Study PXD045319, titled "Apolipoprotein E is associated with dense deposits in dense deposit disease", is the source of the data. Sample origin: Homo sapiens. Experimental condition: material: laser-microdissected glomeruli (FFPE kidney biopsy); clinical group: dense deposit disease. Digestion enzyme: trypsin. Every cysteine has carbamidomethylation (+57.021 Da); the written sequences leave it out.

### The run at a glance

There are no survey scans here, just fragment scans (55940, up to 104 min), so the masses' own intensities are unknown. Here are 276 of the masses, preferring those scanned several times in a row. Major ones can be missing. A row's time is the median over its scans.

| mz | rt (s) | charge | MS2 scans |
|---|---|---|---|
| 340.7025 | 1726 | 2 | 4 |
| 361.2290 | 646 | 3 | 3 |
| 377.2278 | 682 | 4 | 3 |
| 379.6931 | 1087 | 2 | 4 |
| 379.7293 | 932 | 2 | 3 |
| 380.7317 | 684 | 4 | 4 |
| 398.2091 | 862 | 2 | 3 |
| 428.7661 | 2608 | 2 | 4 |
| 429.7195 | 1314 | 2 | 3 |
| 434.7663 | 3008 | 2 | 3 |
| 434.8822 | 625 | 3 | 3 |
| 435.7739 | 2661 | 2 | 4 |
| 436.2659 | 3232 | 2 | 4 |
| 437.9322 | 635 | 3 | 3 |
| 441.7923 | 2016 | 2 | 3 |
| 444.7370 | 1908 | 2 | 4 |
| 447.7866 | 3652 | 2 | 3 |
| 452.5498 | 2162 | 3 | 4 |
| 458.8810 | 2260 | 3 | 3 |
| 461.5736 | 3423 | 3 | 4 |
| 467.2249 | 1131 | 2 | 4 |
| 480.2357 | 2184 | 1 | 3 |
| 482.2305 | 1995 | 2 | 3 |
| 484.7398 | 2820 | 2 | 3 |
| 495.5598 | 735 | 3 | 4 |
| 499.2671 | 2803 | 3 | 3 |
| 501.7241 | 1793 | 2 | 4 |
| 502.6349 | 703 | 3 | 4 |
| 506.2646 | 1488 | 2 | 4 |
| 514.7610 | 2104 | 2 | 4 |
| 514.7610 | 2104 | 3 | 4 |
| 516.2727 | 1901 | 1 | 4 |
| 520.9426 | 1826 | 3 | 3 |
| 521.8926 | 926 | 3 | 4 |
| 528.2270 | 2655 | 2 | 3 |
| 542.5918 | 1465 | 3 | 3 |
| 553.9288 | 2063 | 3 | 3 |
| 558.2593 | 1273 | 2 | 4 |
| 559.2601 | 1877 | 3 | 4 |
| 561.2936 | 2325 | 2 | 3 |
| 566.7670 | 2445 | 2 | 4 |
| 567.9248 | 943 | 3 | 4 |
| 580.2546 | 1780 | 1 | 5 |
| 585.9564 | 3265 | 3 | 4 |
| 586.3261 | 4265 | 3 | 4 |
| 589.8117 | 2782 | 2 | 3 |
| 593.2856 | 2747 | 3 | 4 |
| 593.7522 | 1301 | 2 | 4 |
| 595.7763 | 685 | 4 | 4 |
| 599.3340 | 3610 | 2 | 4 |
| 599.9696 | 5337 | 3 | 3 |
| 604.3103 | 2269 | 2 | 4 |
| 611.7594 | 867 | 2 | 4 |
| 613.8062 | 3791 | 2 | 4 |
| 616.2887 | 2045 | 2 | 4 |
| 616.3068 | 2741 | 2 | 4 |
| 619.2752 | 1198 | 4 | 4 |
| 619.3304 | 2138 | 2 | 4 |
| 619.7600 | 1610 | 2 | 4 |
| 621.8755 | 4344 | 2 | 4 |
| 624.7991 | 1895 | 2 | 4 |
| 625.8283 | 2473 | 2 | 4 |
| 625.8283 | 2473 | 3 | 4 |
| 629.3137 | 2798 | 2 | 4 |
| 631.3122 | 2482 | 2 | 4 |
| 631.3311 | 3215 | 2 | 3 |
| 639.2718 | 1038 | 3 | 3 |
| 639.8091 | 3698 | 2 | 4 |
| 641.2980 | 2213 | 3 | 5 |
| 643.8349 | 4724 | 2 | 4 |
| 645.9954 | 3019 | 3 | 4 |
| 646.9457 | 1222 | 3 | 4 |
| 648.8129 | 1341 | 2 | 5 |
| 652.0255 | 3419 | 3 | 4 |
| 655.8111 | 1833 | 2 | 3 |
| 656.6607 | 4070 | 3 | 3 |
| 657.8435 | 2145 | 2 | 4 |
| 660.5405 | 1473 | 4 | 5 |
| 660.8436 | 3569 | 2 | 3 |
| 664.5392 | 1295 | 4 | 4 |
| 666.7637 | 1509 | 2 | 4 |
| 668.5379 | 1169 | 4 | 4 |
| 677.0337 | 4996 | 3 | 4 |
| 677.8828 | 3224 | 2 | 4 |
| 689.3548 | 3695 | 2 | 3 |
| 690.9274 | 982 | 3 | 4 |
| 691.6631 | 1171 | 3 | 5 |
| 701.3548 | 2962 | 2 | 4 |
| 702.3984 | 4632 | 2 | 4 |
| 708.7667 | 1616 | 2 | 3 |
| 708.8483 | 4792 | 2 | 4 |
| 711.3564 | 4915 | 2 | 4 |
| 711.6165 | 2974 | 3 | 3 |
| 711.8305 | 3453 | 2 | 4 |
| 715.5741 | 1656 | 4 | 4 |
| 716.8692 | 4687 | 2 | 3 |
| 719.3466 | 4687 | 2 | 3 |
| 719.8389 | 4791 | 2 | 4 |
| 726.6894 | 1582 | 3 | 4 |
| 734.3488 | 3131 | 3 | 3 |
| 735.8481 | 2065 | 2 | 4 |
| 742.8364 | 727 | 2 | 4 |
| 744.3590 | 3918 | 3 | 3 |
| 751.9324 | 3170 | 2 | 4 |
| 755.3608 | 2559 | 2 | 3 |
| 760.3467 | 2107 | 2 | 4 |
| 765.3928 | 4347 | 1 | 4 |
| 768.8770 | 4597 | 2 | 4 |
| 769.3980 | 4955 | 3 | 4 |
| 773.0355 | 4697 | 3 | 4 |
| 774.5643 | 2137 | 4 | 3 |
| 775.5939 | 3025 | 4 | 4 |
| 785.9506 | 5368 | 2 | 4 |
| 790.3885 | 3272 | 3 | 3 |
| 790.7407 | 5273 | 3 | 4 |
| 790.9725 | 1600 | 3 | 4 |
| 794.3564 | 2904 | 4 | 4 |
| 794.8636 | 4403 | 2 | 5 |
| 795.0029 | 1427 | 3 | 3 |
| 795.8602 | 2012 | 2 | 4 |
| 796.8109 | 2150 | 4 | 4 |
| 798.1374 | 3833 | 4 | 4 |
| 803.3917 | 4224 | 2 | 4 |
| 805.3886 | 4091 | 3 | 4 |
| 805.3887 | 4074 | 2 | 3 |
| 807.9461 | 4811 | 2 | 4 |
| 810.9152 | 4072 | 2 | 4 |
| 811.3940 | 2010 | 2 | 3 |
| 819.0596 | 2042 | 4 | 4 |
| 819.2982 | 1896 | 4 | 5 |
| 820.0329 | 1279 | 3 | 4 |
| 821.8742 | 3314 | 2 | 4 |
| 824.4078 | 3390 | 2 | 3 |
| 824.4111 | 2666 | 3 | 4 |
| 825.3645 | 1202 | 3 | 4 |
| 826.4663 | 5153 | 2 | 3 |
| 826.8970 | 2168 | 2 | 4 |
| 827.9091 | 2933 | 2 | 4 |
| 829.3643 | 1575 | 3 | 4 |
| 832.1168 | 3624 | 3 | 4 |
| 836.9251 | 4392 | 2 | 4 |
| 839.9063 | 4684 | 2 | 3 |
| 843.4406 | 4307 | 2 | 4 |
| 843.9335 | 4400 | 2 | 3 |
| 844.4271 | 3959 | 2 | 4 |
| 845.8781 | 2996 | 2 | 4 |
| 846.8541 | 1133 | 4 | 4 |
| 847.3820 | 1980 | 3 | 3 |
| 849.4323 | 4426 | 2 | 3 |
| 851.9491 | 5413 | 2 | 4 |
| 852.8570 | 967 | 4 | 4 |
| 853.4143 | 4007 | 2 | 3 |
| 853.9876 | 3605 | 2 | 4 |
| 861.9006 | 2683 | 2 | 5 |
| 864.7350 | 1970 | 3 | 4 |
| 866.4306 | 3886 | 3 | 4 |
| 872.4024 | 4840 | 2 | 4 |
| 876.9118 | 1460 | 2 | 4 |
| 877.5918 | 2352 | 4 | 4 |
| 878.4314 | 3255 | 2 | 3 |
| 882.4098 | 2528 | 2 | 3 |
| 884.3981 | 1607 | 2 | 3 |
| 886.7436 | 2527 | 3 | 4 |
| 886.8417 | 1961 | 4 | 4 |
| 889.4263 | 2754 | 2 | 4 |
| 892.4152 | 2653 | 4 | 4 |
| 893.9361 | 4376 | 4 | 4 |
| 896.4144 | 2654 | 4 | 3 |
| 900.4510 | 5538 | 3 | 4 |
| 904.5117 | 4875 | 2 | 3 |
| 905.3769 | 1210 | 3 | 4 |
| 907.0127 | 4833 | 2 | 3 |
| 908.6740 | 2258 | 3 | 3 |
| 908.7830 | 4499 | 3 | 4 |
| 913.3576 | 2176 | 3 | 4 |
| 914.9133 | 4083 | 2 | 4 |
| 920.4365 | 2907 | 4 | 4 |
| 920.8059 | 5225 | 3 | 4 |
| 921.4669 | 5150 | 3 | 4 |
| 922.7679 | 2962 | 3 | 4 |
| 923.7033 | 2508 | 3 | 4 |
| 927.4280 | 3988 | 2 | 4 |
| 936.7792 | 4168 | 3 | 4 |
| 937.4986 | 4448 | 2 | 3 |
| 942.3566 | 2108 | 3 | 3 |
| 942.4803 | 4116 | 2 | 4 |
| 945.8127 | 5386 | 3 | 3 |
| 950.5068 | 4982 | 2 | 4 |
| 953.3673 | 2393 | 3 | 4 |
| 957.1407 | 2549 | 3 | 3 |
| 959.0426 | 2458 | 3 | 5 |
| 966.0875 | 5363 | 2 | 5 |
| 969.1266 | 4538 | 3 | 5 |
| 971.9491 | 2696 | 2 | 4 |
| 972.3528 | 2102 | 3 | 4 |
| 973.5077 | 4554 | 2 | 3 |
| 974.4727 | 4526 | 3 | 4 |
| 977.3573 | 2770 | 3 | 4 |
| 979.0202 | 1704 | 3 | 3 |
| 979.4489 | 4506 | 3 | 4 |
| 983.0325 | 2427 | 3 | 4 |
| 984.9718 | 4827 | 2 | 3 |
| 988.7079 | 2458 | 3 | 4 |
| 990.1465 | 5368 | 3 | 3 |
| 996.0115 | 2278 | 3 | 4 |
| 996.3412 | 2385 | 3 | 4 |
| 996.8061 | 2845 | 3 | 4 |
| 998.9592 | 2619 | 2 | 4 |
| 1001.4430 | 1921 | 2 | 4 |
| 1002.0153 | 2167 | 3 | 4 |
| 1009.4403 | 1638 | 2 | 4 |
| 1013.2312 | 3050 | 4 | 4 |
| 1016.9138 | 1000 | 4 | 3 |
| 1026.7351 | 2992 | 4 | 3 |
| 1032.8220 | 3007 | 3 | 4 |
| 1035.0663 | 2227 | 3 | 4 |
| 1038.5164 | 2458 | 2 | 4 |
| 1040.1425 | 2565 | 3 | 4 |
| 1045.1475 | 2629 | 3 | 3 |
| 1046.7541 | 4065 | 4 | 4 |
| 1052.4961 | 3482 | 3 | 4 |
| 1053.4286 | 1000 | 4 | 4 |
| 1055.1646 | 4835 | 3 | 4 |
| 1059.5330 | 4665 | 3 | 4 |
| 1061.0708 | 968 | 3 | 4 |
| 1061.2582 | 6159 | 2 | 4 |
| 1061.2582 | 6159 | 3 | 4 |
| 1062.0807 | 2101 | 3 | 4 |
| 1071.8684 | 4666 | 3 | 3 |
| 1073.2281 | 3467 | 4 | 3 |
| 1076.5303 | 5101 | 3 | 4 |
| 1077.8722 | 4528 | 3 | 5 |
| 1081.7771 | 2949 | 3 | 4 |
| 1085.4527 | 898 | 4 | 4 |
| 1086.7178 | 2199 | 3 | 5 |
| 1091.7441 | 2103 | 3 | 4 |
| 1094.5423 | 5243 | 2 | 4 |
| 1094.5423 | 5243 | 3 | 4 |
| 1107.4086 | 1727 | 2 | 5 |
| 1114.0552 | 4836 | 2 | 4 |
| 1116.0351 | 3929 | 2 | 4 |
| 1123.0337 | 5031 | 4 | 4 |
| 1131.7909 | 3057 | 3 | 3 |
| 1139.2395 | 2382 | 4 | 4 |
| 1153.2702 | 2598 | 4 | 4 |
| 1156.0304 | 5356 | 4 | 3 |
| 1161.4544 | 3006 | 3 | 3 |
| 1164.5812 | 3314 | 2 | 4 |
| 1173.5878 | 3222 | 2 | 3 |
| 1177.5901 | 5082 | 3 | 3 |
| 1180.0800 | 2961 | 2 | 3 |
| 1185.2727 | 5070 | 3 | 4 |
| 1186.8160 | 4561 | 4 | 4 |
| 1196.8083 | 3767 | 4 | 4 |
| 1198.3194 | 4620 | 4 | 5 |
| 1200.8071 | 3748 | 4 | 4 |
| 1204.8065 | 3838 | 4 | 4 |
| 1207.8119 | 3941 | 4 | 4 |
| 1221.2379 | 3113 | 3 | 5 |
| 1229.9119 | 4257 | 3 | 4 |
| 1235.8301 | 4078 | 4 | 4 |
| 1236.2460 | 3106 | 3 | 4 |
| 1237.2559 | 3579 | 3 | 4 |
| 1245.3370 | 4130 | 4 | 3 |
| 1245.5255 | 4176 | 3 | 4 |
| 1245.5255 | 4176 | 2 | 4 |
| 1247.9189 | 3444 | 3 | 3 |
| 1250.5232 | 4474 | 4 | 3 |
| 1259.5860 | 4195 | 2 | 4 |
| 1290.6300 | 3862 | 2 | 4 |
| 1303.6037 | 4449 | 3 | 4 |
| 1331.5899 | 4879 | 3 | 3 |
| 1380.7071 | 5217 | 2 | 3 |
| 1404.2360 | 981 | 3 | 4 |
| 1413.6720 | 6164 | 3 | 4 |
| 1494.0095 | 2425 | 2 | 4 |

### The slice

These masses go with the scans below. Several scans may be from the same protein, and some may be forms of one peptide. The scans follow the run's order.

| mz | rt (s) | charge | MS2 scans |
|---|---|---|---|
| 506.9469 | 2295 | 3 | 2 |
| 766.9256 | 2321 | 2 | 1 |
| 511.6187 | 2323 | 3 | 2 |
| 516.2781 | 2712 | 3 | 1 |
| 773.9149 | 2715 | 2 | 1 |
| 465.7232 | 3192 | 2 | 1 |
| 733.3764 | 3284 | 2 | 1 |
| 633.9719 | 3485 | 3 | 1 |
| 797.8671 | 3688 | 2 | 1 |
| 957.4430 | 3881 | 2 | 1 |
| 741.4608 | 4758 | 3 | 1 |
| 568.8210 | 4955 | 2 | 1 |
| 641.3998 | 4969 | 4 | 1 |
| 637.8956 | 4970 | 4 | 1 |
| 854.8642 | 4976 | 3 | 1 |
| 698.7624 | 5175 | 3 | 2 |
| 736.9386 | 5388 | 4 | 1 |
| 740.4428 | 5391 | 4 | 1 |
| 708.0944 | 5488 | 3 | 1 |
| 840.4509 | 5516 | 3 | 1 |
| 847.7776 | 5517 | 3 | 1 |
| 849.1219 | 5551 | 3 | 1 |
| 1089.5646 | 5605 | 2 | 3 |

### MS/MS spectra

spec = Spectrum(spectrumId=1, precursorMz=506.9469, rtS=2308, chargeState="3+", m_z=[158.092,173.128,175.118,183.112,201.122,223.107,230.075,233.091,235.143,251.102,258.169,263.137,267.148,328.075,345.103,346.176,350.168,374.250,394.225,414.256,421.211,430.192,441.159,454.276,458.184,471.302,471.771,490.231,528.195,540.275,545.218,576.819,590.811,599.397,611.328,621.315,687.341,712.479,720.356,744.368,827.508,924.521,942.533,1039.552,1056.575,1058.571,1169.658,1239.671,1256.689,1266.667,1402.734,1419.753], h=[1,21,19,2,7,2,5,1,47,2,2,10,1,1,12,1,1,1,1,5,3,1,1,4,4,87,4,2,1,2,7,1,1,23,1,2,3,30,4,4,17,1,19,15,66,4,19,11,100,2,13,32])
First choice: VYSLNDDLKPAKR (0.99)
From: Complement C5 (C5, P01031)
Marked peaks:
1256.69  y11
471.30  y4
1056.58  y9
235.14  a2
1419.75  y12
712.48  y6
599.40  y5
173.13  SL-CO internal
1169.66  y10
942.53  y8
175.12  y1
827.51  y7
1039.55  y9-NH3
1402.73  y12-NH3
345.10  NDD internal
1239.67  y11-NH3
263.14  b2
201.12  SL internal
230.08  ND internal
414.26  y7++
471.77  y8++
454.28  y4-NH3
458.18  LNDD internal
251.10  YS internal
223.11  YS-CO internal
183.11  SL-H2O internal
233.09  YS-H2O internal
374.25  y3
924.52  y8-H2O
430.19  SLND internal
158.09  y1-NH3
576.82  y10-NH3++
350.17  b3

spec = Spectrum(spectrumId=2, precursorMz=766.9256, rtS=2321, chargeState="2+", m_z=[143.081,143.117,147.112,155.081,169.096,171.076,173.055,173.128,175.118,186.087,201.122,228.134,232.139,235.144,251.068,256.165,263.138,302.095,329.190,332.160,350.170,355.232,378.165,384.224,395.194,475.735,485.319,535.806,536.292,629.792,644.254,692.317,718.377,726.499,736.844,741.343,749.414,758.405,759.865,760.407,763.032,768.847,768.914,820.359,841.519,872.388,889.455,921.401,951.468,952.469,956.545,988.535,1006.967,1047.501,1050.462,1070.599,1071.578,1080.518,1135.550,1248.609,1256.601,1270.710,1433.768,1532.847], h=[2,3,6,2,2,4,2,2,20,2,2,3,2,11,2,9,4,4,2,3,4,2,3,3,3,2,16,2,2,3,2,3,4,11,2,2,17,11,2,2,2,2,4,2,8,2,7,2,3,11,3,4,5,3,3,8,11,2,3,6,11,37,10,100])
Against scan 1, the neutral mass is about 14.02 Da heavier. Recurring here: that scan's b2, b3 and y1. Shifted by that mass: that scan's y4 to 485.32, y6 to 726.50, y7 to 841.52, y8 to 956.55, y9 to 1070.60.
First choice: VYSLNDDLKPAK[+14.0157]R (0.85); alternatively something unlisted (0.15)
From: Complement C5 (C5, P01031)
Marked peaks:
1532.85  precursor
1270.71  y11
175.12  y1
485.32  y4
235.14  a2
758.41  precursor-NH3++
726.50  y6
1433.77  y12
841.52  y7
1070.60  y9
263.14  b2
350.17  b3
956.55  y8
332.16  b3-H2O
692.32  b6
535.81  y9++

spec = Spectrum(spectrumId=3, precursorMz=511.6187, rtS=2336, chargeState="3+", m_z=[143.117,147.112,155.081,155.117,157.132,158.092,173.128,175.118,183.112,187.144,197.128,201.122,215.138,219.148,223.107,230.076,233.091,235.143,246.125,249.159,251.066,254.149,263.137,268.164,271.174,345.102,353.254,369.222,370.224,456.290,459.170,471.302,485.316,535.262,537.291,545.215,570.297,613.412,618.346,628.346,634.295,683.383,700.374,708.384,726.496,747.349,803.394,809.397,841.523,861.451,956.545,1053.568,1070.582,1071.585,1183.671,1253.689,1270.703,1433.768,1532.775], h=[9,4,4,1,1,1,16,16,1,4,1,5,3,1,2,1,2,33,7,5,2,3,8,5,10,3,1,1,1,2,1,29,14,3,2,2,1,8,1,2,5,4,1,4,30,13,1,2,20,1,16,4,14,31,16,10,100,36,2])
First choice: VYSLNDDLKPAK[+14.0157]R (0.45); alternatively VYSLNDDLK[+14.0157]PAKR (0.45)
Same sequence; the site is what is uncertain.
From: Complement C5 (C5, P01031)
Marked peaks (first sequence):
1270.70  y11
1433.77  y12
235.14  a2
726.50  y6
841.52  y7
1183.67  y10
175.12  y1
173.13  SL-CO internal
956.55  y8
485.32  y4
1070.58  y9
1253.69  y11-NH3
613.41  y5
263.14  b2
201.12  SL internal
1053.57  y9-NH3
708.38  y12-H2O++
345.10  NDD internal
158.09  y1-NH3
230.08  ND internal
183.11  SL-H2O internal

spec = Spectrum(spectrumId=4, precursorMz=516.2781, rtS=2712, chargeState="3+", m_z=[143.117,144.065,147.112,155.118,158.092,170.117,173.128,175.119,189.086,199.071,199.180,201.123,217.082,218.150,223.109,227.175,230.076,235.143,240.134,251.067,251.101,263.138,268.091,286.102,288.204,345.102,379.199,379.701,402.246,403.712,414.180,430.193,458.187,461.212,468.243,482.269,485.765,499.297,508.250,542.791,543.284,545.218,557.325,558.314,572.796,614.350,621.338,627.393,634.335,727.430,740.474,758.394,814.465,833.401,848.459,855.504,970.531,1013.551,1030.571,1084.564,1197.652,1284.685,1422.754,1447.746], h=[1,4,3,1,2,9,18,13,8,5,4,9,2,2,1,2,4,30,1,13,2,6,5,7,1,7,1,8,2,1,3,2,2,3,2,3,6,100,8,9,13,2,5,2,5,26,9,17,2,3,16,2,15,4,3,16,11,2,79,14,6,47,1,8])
Relative to scan 1, this peptide measures about 27.99 Da heavier. Shared peaks include that scan's b2 and y1. Shifted by that mass: that scan's y3 to 402.25, y4 to 499.30, y5 to 627.39, y6 to 740.47, y7 to 855.50.
First choice: VYSLNDDLKPAK[+27.9949]R (0.90)
From: Complement C5 (C5, P01031)
Marked peaks:
499.30  y4
1284.69  y11
235.14  a2
173.13  SL-CO internal
627.39  y5
855.50  y7
740.47  y6
1084.56  y9
175.12  y1
970.53  y8
542.79  y9++
201.12  SL internal
1447.75  y12
345.10  NDD internal
263.14  b2
1197.65  y10
485.77  y8++
230.08  ND internal
482.27  y4-NH3
634.34  y11-NH3++
458.19  LNDD internal
402.25  y3
158.09  y1-NH3
430.19  SLND internal
251.10  YS internal
223.11  YS-CO internal

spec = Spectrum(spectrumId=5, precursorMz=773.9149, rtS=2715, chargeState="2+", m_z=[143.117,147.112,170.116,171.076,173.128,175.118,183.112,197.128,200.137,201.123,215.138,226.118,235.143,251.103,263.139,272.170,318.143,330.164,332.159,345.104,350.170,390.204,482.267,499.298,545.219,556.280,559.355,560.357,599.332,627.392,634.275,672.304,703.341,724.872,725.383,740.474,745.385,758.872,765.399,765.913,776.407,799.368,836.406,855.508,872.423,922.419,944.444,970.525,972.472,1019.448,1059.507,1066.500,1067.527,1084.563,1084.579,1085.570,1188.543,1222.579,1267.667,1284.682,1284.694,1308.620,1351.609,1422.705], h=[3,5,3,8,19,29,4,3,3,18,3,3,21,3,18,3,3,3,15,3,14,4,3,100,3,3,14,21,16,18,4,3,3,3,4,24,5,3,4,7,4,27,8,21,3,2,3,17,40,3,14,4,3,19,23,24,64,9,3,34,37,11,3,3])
The same neutral mass as scan 4, in a different charge state and at about the same time. Recurring here: that scan's y1, y4, y5, y6, y7, y8, y9 and y11.
First choice: VYSLNDDLKPAK[+27.9949]R (0.85); alternatively something unlisted (0.15)
From: Complement C5 (C5, P01031)
Marked peaks:
499.30  y4
1284.69  y11
175.12  y1
740.47  y6
1084.58  y9
855.51  y7
235.14  a2
173.13  SL-CO internal
627.39  y5
263.14  b2
201.12  SL internal
970.53  y8
599.33  y10++
332.16  b3-H2O
350.17  b3
765.40  precursor-NH3++
183.11  SL-H2O internal
251.10  YS internal
1267.67  y11-NH3
482.27  y4-NH3
345.10  NDD internal

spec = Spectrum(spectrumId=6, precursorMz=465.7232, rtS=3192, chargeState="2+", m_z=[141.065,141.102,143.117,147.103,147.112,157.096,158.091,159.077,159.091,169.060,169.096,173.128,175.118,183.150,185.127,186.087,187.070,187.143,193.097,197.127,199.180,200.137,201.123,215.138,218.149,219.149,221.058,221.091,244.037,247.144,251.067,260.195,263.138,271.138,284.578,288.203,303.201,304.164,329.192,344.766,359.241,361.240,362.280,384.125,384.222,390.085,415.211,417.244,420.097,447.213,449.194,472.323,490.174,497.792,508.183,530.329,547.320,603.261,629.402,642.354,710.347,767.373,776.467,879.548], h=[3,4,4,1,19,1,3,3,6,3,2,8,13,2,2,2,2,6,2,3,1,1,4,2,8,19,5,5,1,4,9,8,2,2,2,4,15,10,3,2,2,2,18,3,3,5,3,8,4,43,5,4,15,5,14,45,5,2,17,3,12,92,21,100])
First choice: YGM[+31.9898]WTIK (0.90)
From: Complement C5 (C5, P01031)
Marked peaks:
767.37  y6
147.11  y1
508.18  GM[+31.9898]WT internal
710.35  y5
260.20  y2
159.09  Imm-W
547.32  y4
221.09  b2
384.13  b3
361.24  y3
193.10  a2

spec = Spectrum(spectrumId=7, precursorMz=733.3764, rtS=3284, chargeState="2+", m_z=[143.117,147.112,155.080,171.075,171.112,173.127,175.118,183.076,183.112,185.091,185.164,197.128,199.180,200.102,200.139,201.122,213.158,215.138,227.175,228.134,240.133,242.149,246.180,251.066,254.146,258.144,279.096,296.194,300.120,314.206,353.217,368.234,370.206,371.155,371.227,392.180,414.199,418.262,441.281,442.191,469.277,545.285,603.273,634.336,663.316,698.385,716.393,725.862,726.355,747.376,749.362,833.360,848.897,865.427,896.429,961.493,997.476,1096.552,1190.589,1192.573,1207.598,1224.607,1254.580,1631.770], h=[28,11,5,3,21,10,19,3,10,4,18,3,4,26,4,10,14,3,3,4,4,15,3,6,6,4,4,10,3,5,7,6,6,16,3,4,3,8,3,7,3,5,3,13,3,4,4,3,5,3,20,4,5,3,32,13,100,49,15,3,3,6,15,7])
First choice: GIAQVTFDSETAVK (0.90)
From: Complement C5 (C5, P01031)
Marked peaks:
997.48  y9
1096.55  y10
896.43  y8
143.12  a2
200.10  AQ internal
171.11  b2
749.36  y7
242.15  b3
634.34  y6
147.11  y1
173.13  VT-CO internal
183.11  VT-H2O internal
201.12  VT internal
418.26  y4
370.21  b4
1224.61  y11
228.13  QV internal
200.14  QV-CO internal
441.28  a5
469.28  b5
246.18  y2

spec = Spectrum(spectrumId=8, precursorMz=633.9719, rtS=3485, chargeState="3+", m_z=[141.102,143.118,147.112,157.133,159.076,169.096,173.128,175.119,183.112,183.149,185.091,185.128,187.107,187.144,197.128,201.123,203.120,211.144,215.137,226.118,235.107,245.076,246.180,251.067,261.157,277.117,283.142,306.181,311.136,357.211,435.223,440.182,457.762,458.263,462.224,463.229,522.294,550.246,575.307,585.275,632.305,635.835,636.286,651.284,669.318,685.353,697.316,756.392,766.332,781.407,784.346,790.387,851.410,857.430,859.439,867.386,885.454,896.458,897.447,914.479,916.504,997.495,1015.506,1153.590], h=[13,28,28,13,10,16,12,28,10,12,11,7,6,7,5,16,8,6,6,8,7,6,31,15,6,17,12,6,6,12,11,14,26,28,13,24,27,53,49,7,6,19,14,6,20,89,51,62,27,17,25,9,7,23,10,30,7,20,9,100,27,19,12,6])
First choice: YK[+14.0157]EDFSTTGTAYFEVK (0.85); alternatively something unlisted (0.15)
From: Complement C5 (C5, P01031)
Marked peaks:
685.35  y5
756.39  y6
550.25  b4
697.32  b5
246.18  y2
867.39  b7-H2O
147.11  y1
766.33  b6-H2O
522.29  y4
784.35  b6
857.43  y7
896.46  y8-H2O
669.32  a5
997.50  y9-H2O
277.12  FE internal
440.18  YFE internal
283.14  YF-CO internal
357.21  y3-H2O
1015.51  y9
435.22  b3
159.08  TG internal
235.11  FS internal
311.14  YF internal
306.18  b2
245.08  ED internal

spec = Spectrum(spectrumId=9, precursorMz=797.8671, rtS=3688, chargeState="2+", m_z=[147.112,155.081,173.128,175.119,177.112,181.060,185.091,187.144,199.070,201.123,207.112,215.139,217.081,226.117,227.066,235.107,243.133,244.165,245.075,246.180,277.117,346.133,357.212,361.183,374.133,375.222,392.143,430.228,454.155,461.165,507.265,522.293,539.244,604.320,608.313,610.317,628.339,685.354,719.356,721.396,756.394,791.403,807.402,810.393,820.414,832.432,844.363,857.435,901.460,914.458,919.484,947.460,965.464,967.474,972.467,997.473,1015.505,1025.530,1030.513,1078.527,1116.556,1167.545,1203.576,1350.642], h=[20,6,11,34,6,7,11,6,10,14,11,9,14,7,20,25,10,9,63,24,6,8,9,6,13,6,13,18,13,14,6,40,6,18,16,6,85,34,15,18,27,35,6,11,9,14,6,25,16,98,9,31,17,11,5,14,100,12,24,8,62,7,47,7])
Relative to scan 8, this peptide measures about 305.17 Da lighter. The peaks in common include that scan's y1, y2, y4, y5, y6, y7 and y9. Moved by the same mass: scan 8's b4 to 245.08 (b2 here), b5 to 392.14 (b3 here).
First choice: EDFSTTGTAYFEVK (0.99)
From: Complement C5 (C5, P01031)
Marked peaks:
1015.51  y9
914.46  y8
245.08  b2
1116.56  y10
1203.58  y11
522.29  y4
685.35  y5
756.39  y6
235.11  FS internal
857.44  y7
246.18  y2
147.11  y1
227.07  b2-H2O
217.08  a2
461.17  b4-H2O
374.13  b3-H2O
392.14  b3
207.11  FS-CO internal
357.21  y3-H2O
1350.64  y12
539.24  YFEV internal
277.12  FE internal
375.22  y3

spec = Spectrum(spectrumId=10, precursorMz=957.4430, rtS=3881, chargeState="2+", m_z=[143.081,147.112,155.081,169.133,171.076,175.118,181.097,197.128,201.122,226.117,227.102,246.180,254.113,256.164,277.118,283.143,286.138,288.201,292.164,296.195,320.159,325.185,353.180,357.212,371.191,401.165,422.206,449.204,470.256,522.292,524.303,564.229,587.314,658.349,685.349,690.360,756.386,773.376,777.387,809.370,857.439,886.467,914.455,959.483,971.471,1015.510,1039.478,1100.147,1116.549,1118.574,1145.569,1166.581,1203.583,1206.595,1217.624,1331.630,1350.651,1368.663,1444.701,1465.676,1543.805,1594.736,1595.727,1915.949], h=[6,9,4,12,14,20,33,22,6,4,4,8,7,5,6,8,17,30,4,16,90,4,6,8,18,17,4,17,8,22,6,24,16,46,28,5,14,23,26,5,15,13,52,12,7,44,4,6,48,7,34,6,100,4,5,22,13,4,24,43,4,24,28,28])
Against scan 8, this peptide measures about 13.98 Da heavier. Recurring here: scan 8's y1, y2, y4, y5, y6, y7 and y9. Moved by the same mass: that scan's b2 to 320.16, b3 to 449.20, b4 to 564.23.
First choice: YK[+27.9949]EDFSTTGTAYFEVK (0.90)
From: Complement C5 (C5, P01031)
Marked peaks:
1203.58  y11
320.16  b2
914.46  y8
1116.55  y10
1015.51  y9
1465.68  y13
1595.73  y14 13C
685.35  y5
564.23  b4
1594.74  y14
522.29  y4
401.17  K[+27.9949]ED internal
286.14  K[+27.9949]E internal
449.20  b3
857.44  y7
756.39  y6
1350.65  y12
147.11  y1
246.18  y2
357.21  y3-H2O
277.12  FE internal
292.16  a2

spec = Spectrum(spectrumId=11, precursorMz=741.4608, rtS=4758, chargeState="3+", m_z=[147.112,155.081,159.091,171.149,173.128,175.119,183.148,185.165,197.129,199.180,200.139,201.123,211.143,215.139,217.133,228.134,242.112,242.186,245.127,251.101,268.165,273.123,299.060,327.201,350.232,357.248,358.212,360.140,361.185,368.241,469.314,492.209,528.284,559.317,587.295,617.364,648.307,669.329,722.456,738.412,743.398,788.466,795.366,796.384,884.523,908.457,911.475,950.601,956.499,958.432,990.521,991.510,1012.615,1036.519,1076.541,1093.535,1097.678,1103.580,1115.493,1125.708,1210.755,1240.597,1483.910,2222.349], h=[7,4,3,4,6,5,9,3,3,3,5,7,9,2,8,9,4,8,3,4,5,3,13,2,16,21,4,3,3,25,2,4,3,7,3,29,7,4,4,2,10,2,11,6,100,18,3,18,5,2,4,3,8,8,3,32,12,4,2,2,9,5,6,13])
First choice: KLNLVATPLFLKPGIPYPIK (0.90)
From: Complement C5 (C5, P01031)
Marked peaks:
884.52  y8
617.36  y5
357.25  y3
950.60  b9
1097.68  b10
228.13  LN internal
183.15  PL-CO internal
1210.76  b11
211.14  PL internal
1012.62  y9
242.19  b2
147.11  y1
268.17  PGI internal
200.14  LN-CO internal
722.46  b7-H2O
358.21  PLF internal
155.08  PG internal
528.28  PGIPY internal
327.20  NLV internal
1125.71  y10
469.31  b4

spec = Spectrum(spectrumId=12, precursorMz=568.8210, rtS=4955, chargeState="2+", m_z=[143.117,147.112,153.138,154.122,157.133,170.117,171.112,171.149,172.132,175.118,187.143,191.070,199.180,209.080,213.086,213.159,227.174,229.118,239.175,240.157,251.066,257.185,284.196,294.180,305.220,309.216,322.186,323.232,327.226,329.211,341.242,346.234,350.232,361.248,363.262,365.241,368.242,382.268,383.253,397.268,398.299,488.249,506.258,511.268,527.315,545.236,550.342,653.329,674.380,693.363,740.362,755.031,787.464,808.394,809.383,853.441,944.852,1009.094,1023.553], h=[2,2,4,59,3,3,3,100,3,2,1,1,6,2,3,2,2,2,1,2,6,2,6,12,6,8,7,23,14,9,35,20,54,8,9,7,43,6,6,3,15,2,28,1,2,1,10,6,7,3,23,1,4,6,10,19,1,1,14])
First choice: IGIISFPDFK (0.99)
From: Complement C5 (C5, P01031)
Marked peaks:
506.26  y4
740.36  y6
853.44  y7
1023.55  y9
294.18  y2
284.20  b3
653.33  y5
171.11  b2
147.11  y1
488.25  y4-H2O
143.12  a2

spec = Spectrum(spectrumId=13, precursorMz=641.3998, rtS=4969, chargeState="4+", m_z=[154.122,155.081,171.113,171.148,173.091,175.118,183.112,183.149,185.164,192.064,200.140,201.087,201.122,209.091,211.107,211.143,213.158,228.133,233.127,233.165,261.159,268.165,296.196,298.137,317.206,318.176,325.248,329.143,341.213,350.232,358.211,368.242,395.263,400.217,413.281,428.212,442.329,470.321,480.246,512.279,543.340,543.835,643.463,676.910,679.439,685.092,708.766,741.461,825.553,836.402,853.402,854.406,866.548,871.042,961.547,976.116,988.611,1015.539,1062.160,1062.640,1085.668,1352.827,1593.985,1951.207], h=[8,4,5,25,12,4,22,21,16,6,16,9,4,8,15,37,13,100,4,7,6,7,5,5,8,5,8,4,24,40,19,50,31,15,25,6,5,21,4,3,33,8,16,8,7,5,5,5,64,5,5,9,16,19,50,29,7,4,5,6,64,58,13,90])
First choice: LNLVATPLFLKPGIPYPIK[+14.0157]VQVK (0.35); alternatively something unlisted (0.65)
From: Complement C5 (C5, P01031), if the peptide is right
Marked peaks:
228.13  b2
1951.21  y17
1085.67  y9
825.55  y7
1352.83  y12
211.14  PL internal
543.34  y9++
976.12  y17++
413.28  y7++
341.21  b3
183.15  PL-CO internal
871.04  y15++
358.21  PLF internal
185.16  LV-CO internal
200.14  a2
211.11  b2-NH3
1593.99  y14
213.16  LV internal
173.09  AT internal
676.91  y12++
233.17  LF-CO internal
988.61  y8
268.17  PGI internal
261.16  LF internal
171.11  VA internal
741.46  y20+++
1062.16  y19++
155.08  PG internal

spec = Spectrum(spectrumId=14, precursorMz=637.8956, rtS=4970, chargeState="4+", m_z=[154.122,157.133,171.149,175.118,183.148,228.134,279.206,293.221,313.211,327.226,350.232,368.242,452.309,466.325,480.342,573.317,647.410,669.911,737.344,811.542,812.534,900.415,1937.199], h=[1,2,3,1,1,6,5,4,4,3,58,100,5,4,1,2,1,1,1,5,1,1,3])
First choice: LNLVATPLFLKPGIPYPIKVQVK (0.60); alternatively something unlisted (0.40)
From: Complement C5 (C5, P01031), if the peptide is right
Marked peaks:
228.13  b2
811.54  y7
1937.20  y17
669.91  y12++

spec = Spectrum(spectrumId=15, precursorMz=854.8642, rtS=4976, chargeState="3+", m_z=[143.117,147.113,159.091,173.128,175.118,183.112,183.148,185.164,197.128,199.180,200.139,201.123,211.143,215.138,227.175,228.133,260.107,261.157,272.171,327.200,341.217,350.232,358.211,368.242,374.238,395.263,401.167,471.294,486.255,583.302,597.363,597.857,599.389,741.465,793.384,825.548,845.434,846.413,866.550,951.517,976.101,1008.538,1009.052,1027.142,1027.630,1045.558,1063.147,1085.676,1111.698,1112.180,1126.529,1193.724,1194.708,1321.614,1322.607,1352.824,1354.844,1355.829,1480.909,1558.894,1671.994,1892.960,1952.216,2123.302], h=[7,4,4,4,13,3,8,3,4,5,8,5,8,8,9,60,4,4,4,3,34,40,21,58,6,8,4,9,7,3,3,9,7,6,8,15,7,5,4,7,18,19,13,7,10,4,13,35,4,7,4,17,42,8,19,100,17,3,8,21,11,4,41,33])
First choice: LNLVATPLFLKPGIPYPIK[+14.0157]VQVK (0.35); alternatively something unlisted (0.65)
From: Complement C5 (C5, P01031), if the peptide is right
Marked peaks:
1352.82  y12
228.13  b2
1085.68  y9
341.22  b3
2123.30  y19
358.21  PLF internal
976.10  y17++
1193.72  b11-NH3
825.55  y7
471.29  PLFL internal
200.14  a2
1480.91  y13
599.39  PLFLK internal
374.24  y3
147.11  y1
1111.70  y20++
597.36  b11-NH3++
327.20  NLV internal

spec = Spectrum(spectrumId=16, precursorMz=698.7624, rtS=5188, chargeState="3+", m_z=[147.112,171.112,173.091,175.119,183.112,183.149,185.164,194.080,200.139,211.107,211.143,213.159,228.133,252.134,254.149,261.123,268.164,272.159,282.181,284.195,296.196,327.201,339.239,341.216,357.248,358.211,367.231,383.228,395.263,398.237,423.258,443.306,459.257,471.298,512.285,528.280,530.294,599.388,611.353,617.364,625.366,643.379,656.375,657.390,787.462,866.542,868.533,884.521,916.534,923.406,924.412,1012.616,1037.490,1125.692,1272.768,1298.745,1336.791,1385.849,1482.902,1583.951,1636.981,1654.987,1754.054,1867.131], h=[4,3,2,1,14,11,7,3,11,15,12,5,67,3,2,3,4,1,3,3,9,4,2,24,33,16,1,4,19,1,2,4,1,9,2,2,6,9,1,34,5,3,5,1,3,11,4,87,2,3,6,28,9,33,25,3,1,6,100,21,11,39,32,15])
Against scan 11, this peptide measures about 128.10 Da lighter. Shared peaks include that scan's y1, y3, y5, y8, y9 and y10. Moved by the same mass: scan 11's b4 to 341.22 (b3 here).
First choice: LNLVATPLFLKPGIPYPIK (0.99)
From: Complement C5 (C5, P01031)
Marked peaks:
1482.90  y13
884.52  y8
228.13  b2
1654.99  y15
617.36  y5
1125.69  y10
357.25  y3
1754.05  y16
1012.62  y9
1272.77  y11
341.22  b3
1583.95  y14
358.21  PLF internal
1867.13  y17
211.11  b2-NH3
211.14  PL internal
200.14  a2
183.15  PL-CO internal
1636.98  y15-H2O
599.39  PLFLK internal
471.30  PLFL internal
185.16  LV-CO internal
1385.85  y12
213.16  LV internal
327.20  NLV internal
383.23  ATPL internal
147.11  y1
868.53  y16-H2O++
268.16  PGI internal
787.46  y7
171.11  VA internal
261.12  PY internal
284.20  LVA internal
173.09  AT internal
528.28  PGIPY internal
423.26  b4-NH3
254.15  VAT-H2O internal
339.24  y3-H2O
459.26  TPLF internal
398.24  NLVA internal
272.16  VAT internal

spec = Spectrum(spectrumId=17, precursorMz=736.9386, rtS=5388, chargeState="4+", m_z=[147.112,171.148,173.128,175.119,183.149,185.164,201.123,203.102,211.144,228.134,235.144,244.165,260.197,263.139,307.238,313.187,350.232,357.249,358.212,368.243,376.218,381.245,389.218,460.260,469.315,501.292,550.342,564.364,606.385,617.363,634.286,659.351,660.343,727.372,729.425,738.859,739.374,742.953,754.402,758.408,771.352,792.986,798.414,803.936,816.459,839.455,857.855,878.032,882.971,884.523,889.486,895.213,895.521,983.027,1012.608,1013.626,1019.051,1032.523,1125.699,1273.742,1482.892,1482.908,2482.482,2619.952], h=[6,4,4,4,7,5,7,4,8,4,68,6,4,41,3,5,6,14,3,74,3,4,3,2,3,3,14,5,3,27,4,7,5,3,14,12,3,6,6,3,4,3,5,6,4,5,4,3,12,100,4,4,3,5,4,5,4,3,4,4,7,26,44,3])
Against scan 11, the neutral mass is about 722.36 Da heavier. The peaks in common include scan 11's y1, y3, y5, y8, y9 and y10.
First choice: YVLSPYKLNLVATPLFLKPGIPYPIK (0.90)
From: Complement C5 (C5, P01031)
Marked peaks:
884.52  y8
235.14  a2
2482.48  y22
263.14  b2
617.36  y5
1482.91  y13
357.25  y3
729.43  PYKLNL internal
211.14  PL internal
183.15  PL-CO internal
201.12  LS internal
147.11  y1
260.20  y2
1012.61  y9
173.13  LS-CO internal
228.13  LN internal
1125.70  y10
358.21  b3-H2O
469.32  KLNL internal
389.22  PYK internal
376.22  b3

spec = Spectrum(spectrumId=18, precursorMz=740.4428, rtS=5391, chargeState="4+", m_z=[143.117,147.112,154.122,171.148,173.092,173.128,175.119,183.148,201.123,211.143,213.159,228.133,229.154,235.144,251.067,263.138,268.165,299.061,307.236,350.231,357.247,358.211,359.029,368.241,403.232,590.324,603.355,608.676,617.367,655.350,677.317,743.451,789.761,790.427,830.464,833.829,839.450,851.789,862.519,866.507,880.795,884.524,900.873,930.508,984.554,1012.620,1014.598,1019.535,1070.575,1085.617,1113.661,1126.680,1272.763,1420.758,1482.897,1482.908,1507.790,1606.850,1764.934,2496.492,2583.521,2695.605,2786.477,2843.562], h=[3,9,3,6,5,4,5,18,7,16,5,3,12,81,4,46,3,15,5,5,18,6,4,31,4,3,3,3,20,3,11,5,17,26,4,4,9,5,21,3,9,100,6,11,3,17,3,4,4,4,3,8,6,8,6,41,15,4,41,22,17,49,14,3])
First choice: YVLSPYK[+14.0157]LNLVATPLFLKPGIPYPIK (0.35); alternatively something unlisted (0.65)
From: Complement C5 (C5, P01031), if the peptide is right
Marked peaks:
884.52  y8
235.14  a2
263.14  b2
1482.91  y13
2496.49  y22
617.37  y5
183.15  PL-CO internal
357.25  y3
1012.62  y9
2583.52  y23
211.14  PL internal
147.11  y1
201.12  LS internal
1272.76  y11
358.21  b3-H2O
173.09  AT internal
213.16  VL internal
403.23  PYK[+14.0157] internal
173.13  LS-CO internal
228.13  LN internal
603.36  b10++
268.17  PGI internal

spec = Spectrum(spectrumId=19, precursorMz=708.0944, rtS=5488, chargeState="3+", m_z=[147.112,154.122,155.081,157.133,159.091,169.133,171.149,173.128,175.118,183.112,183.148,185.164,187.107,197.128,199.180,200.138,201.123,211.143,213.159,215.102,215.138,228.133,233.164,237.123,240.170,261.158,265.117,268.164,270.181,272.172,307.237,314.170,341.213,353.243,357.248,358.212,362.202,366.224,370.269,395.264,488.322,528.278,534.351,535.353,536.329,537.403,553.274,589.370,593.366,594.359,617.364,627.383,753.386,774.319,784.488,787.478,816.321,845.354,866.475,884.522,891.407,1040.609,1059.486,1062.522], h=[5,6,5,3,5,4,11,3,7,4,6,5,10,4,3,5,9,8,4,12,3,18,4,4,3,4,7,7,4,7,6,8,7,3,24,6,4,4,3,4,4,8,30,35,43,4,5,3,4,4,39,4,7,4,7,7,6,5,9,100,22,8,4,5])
First choice: LNLVATPLFLK[+27.9949]PGIPYPIK (0.40); alternatively something unlisted (0.60)
From: Complement C5 (C5, P01031), if the peptide is right
Marked peaks:
884.52  y8
617.36  y5
357.25  y3
228.13  b2
528.28  PGIPY internal
1040.61  y9
341.21  b3
268.16  PGI internal
358.21  PLF internal
147.11  y1
200.14  a2
594.36  b6-H2O
627.38  PLFLK[+27.9949] internal

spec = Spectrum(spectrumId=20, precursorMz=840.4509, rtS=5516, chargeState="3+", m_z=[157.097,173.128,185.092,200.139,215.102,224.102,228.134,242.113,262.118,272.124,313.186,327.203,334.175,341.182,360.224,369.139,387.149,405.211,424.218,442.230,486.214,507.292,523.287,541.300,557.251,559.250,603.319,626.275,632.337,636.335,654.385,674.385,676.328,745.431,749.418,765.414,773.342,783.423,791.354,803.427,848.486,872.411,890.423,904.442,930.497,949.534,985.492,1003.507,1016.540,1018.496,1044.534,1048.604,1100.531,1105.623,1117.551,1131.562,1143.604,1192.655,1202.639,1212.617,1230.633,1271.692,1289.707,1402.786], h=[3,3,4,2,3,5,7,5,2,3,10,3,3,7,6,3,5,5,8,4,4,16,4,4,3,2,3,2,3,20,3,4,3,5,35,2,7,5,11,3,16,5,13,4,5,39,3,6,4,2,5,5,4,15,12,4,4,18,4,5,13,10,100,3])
First choice: VDDGVASFVLNLPSGVTVLEFNVK (0.99)
From: Complement C5 (C5, P01031)
Marked peaks:
1289.71  y12
949.53  y8
749.42  y6
636.34  y5
1192.66  y11
848.49  y7
507.29  y4
1105.62  y10
890.42  b9
1230.63  b12
1117.55  b11
791.35  b8
1271.69  y12-H2O
341.18  PSGV internal
773.34  b8-H2O
228.13  LN internal
1003.51  b10
360.22  y3
872.41  b9-H2O
242.11  PSG internal
405.21  VASF internal
1048.60  y9
1212.62  b12-H2O
224.10  PSG-H2O internal
387.15  b4
1100.53  b11-NH3
1202.64  a12
486.21  b5
442.23  PSGVT internal
541.30  PSGVTV internal
185.09  PS internal
985.49  b10-H2O
557.25  b6
1402.79  y13
327.20  VLN internal
272.12  DGV internal
215.10  b2
334.18  SFV internal
157.10  GV internal
369.14  b4-H2O
200.14  LN-CO internal
262.12  FN internal
626.28  b7-H2O

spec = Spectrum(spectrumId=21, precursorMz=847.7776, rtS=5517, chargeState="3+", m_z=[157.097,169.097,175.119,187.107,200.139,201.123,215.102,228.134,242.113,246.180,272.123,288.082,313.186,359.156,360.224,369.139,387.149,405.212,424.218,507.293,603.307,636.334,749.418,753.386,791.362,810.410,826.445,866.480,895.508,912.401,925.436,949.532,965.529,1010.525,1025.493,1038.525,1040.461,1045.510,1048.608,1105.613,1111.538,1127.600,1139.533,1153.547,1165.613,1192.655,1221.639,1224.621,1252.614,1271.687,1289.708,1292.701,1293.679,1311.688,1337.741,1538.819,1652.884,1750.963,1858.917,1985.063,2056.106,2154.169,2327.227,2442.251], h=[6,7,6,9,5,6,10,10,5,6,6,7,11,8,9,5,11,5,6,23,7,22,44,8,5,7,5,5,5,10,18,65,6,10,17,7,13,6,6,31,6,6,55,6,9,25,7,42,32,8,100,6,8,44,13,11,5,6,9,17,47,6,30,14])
First choice: none found

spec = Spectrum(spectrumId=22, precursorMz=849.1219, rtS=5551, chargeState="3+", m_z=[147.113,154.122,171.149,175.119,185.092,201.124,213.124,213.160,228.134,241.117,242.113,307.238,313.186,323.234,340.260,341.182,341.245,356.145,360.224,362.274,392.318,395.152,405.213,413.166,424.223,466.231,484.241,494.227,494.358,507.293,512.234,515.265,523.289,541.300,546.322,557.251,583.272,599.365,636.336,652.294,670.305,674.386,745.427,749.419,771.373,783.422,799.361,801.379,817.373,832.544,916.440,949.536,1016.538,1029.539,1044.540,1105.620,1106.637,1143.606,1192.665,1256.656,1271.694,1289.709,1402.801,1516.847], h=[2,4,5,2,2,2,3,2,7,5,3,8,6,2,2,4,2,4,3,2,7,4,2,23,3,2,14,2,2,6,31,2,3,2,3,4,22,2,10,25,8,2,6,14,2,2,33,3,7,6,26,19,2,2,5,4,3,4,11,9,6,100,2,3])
Relative to scan 20, this peptide measures about 26.01 Da heavier. Recurring here: that scan's y4, y5, y6, y8, y10, y11, y12 and y13. Moved by the same mass: that scan's b2 to 241.12, b4 to 413.17, b5 to 512.23, b6 to 583.27, b8 to 817.37.
First choice: [+26.0157]-VDDGVASFVLNLPSGVTVLEFNVK (0.90)
From: Complement C5 (C5, P01031)
Marked peaks:
1289.71  y12
799.36  b8-H2O
512.23  b5
916.44  b9
652.29  b7-H2O
413.17  b4
583.27  b6
949.54  y8
749.42  y6
484.24  a5
1192.67  y11
636.34  y5
1256.66  b12
670.31  b7
228.13  LN internal
817.37  b8
1271.69  y12-H2O
507.29  y4
241.12  b2
356.15  b3
341.18  PSGV internal
1105.62  y10
395.15  b4-H2O
242.11  PSG internal
1516.85  y14
213.12  a2
360.22  y3
213.16  VL internal
185.09  PS internal
201.12  VT internal
405.21  VASF internal
1402.80  y13
541.30  PSGVTV internal
147.11  y1
494.23  b5-H2O

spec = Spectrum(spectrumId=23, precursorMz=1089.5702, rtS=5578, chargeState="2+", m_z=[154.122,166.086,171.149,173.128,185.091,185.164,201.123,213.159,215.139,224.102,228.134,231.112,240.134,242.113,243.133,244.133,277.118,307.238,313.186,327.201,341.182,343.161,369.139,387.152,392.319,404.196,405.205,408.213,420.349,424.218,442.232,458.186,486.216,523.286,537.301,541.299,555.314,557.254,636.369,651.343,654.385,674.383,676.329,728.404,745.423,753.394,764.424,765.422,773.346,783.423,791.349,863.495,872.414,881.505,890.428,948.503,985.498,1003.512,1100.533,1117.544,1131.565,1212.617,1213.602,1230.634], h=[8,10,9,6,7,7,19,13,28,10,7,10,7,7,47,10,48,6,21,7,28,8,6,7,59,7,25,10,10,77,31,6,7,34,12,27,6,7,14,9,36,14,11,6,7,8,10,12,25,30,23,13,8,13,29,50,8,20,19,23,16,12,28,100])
Relative to scan 20, this peptide measures about 341.21 Da lighter. The peaks in common include that scan's b4, b5, b6, b8, b9, b10, b11 and b12. Shifted by that mass: scan 20's y4 to 166.09 (y1 here), y6 to 408.21 (y3 here), y10 to 764.42 (y7 here), y12 to 948.50 (y9 here).
First choice: VDDGVASFVLNLPSGVTVLEF (0.99)
From: Complement C5 (C5, P01031)
Marked peaks:
1230.63  b12
948.50  y9
277.12  y2-H2O
442.23  PSGVT internal
890.43  b9
341.18  PSGV internal
1213.60  b12-NH3
541.30  PSGVTV internal
773.35  b8-H2O
1117.54  b11
791.35  b8
1003.51  b10
1100.53  b11-NH3
1212.62  b12-H2O
224.10  PSG-H2O internal
408.21  y3
764.42  y7
166.09  y1
985.50  b10-H2O
343.16  DGVA internal
872.41  b9-H2O
228.13  GVA internal
242.11  PSG internal
387.15  b4
327.20  VLN internal
557.25  b6
486.22  b5
369.14  b4-H2O

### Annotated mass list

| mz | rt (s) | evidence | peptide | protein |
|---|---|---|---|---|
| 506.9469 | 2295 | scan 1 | VYSLNDDLKPAKR | C5 |
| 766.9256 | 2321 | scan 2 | VYSLNDDLKPAK[+14.0157]R | C5 |
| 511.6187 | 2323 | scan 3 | VYSLNDDLKPAK[+14.0157]R (site uncertain) | C5 |
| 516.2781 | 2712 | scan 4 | VYSLNDDLKPAK[+27.9949]R | C5 |
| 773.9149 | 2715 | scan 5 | VYSLNDDLKPAK[+27.9949]R | C5 |
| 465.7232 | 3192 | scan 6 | YGM[+31.9898]WTIK | C5 |
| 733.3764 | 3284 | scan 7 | GIAQVTFDSETAVK | C5 |
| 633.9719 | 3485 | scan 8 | YK[+14.0157]EDFSTTGTAYFEVK | C5 |
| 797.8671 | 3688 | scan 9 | EDFSTTGTAYFEVK | C5 |
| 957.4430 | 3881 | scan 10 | YK[+27.9949]EDFSTTGTAYFEVK | C5 |
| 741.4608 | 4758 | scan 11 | KLNLVATPLFLKPGIPYPIK | C5 |
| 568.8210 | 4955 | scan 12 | IGIISFPDFK | C5 |
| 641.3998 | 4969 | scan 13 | LNLVATPLFLKPGIPYPIK[+14.0157]VQVK (only a guess) | C5, if the peptide is right |
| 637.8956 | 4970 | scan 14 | LNLVATPLFLKPGIPYPIKVQVK (uncertain) | C5, if the peptide is right |
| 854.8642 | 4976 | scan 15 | LNLVATPLFLKPGIPYPIK[+14.0157]VQVK (only a guess) | C5, if the peptide is right |
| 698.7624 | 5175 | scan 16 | LNLVATPLFLKPGIPYPIK | C5 |
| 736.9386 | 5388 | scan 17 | YVLSPYKLNLVATPLFLKPGIPYPIK | C5 |
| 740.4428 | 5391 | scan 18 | YVLSPYK[+14.0157]LNLVATPLFLKPGIPYPIK (only a guess) | C5, if the peptide is right |
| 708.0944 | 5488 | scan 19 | LNLVATPLFLK[+27.9949]PGIPYPIK (only a guess) | C5, if the peptide is right |
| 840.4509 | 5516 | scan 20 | VDDGVASFVLNLPSGVTVLEFNVK | C5 |
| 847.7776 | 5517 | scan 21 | no label | - |
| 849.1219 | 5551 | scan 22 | [+26.0157]-VDDGVASFVLNLPSGVTVLEFNVK | C5 |
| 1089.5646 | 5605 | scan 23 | VDDGVASFVLNLPSGVTVLEF | C5 |

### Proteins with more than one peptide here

- Scans 1, 2, 3, 4, 5, 6, 7, 8, 9, 10, 11, 12, 16, 17, 20, 22 and 23: 11 peptides of Complement C5 (C5, P01031). These scans cover residues 145-157, 180-189, 196-202, 205-220, 295-308, 347-372 and 413-436 of its 1676 residues. Scans 13, 14, 15, 18 and 19 may belong here too.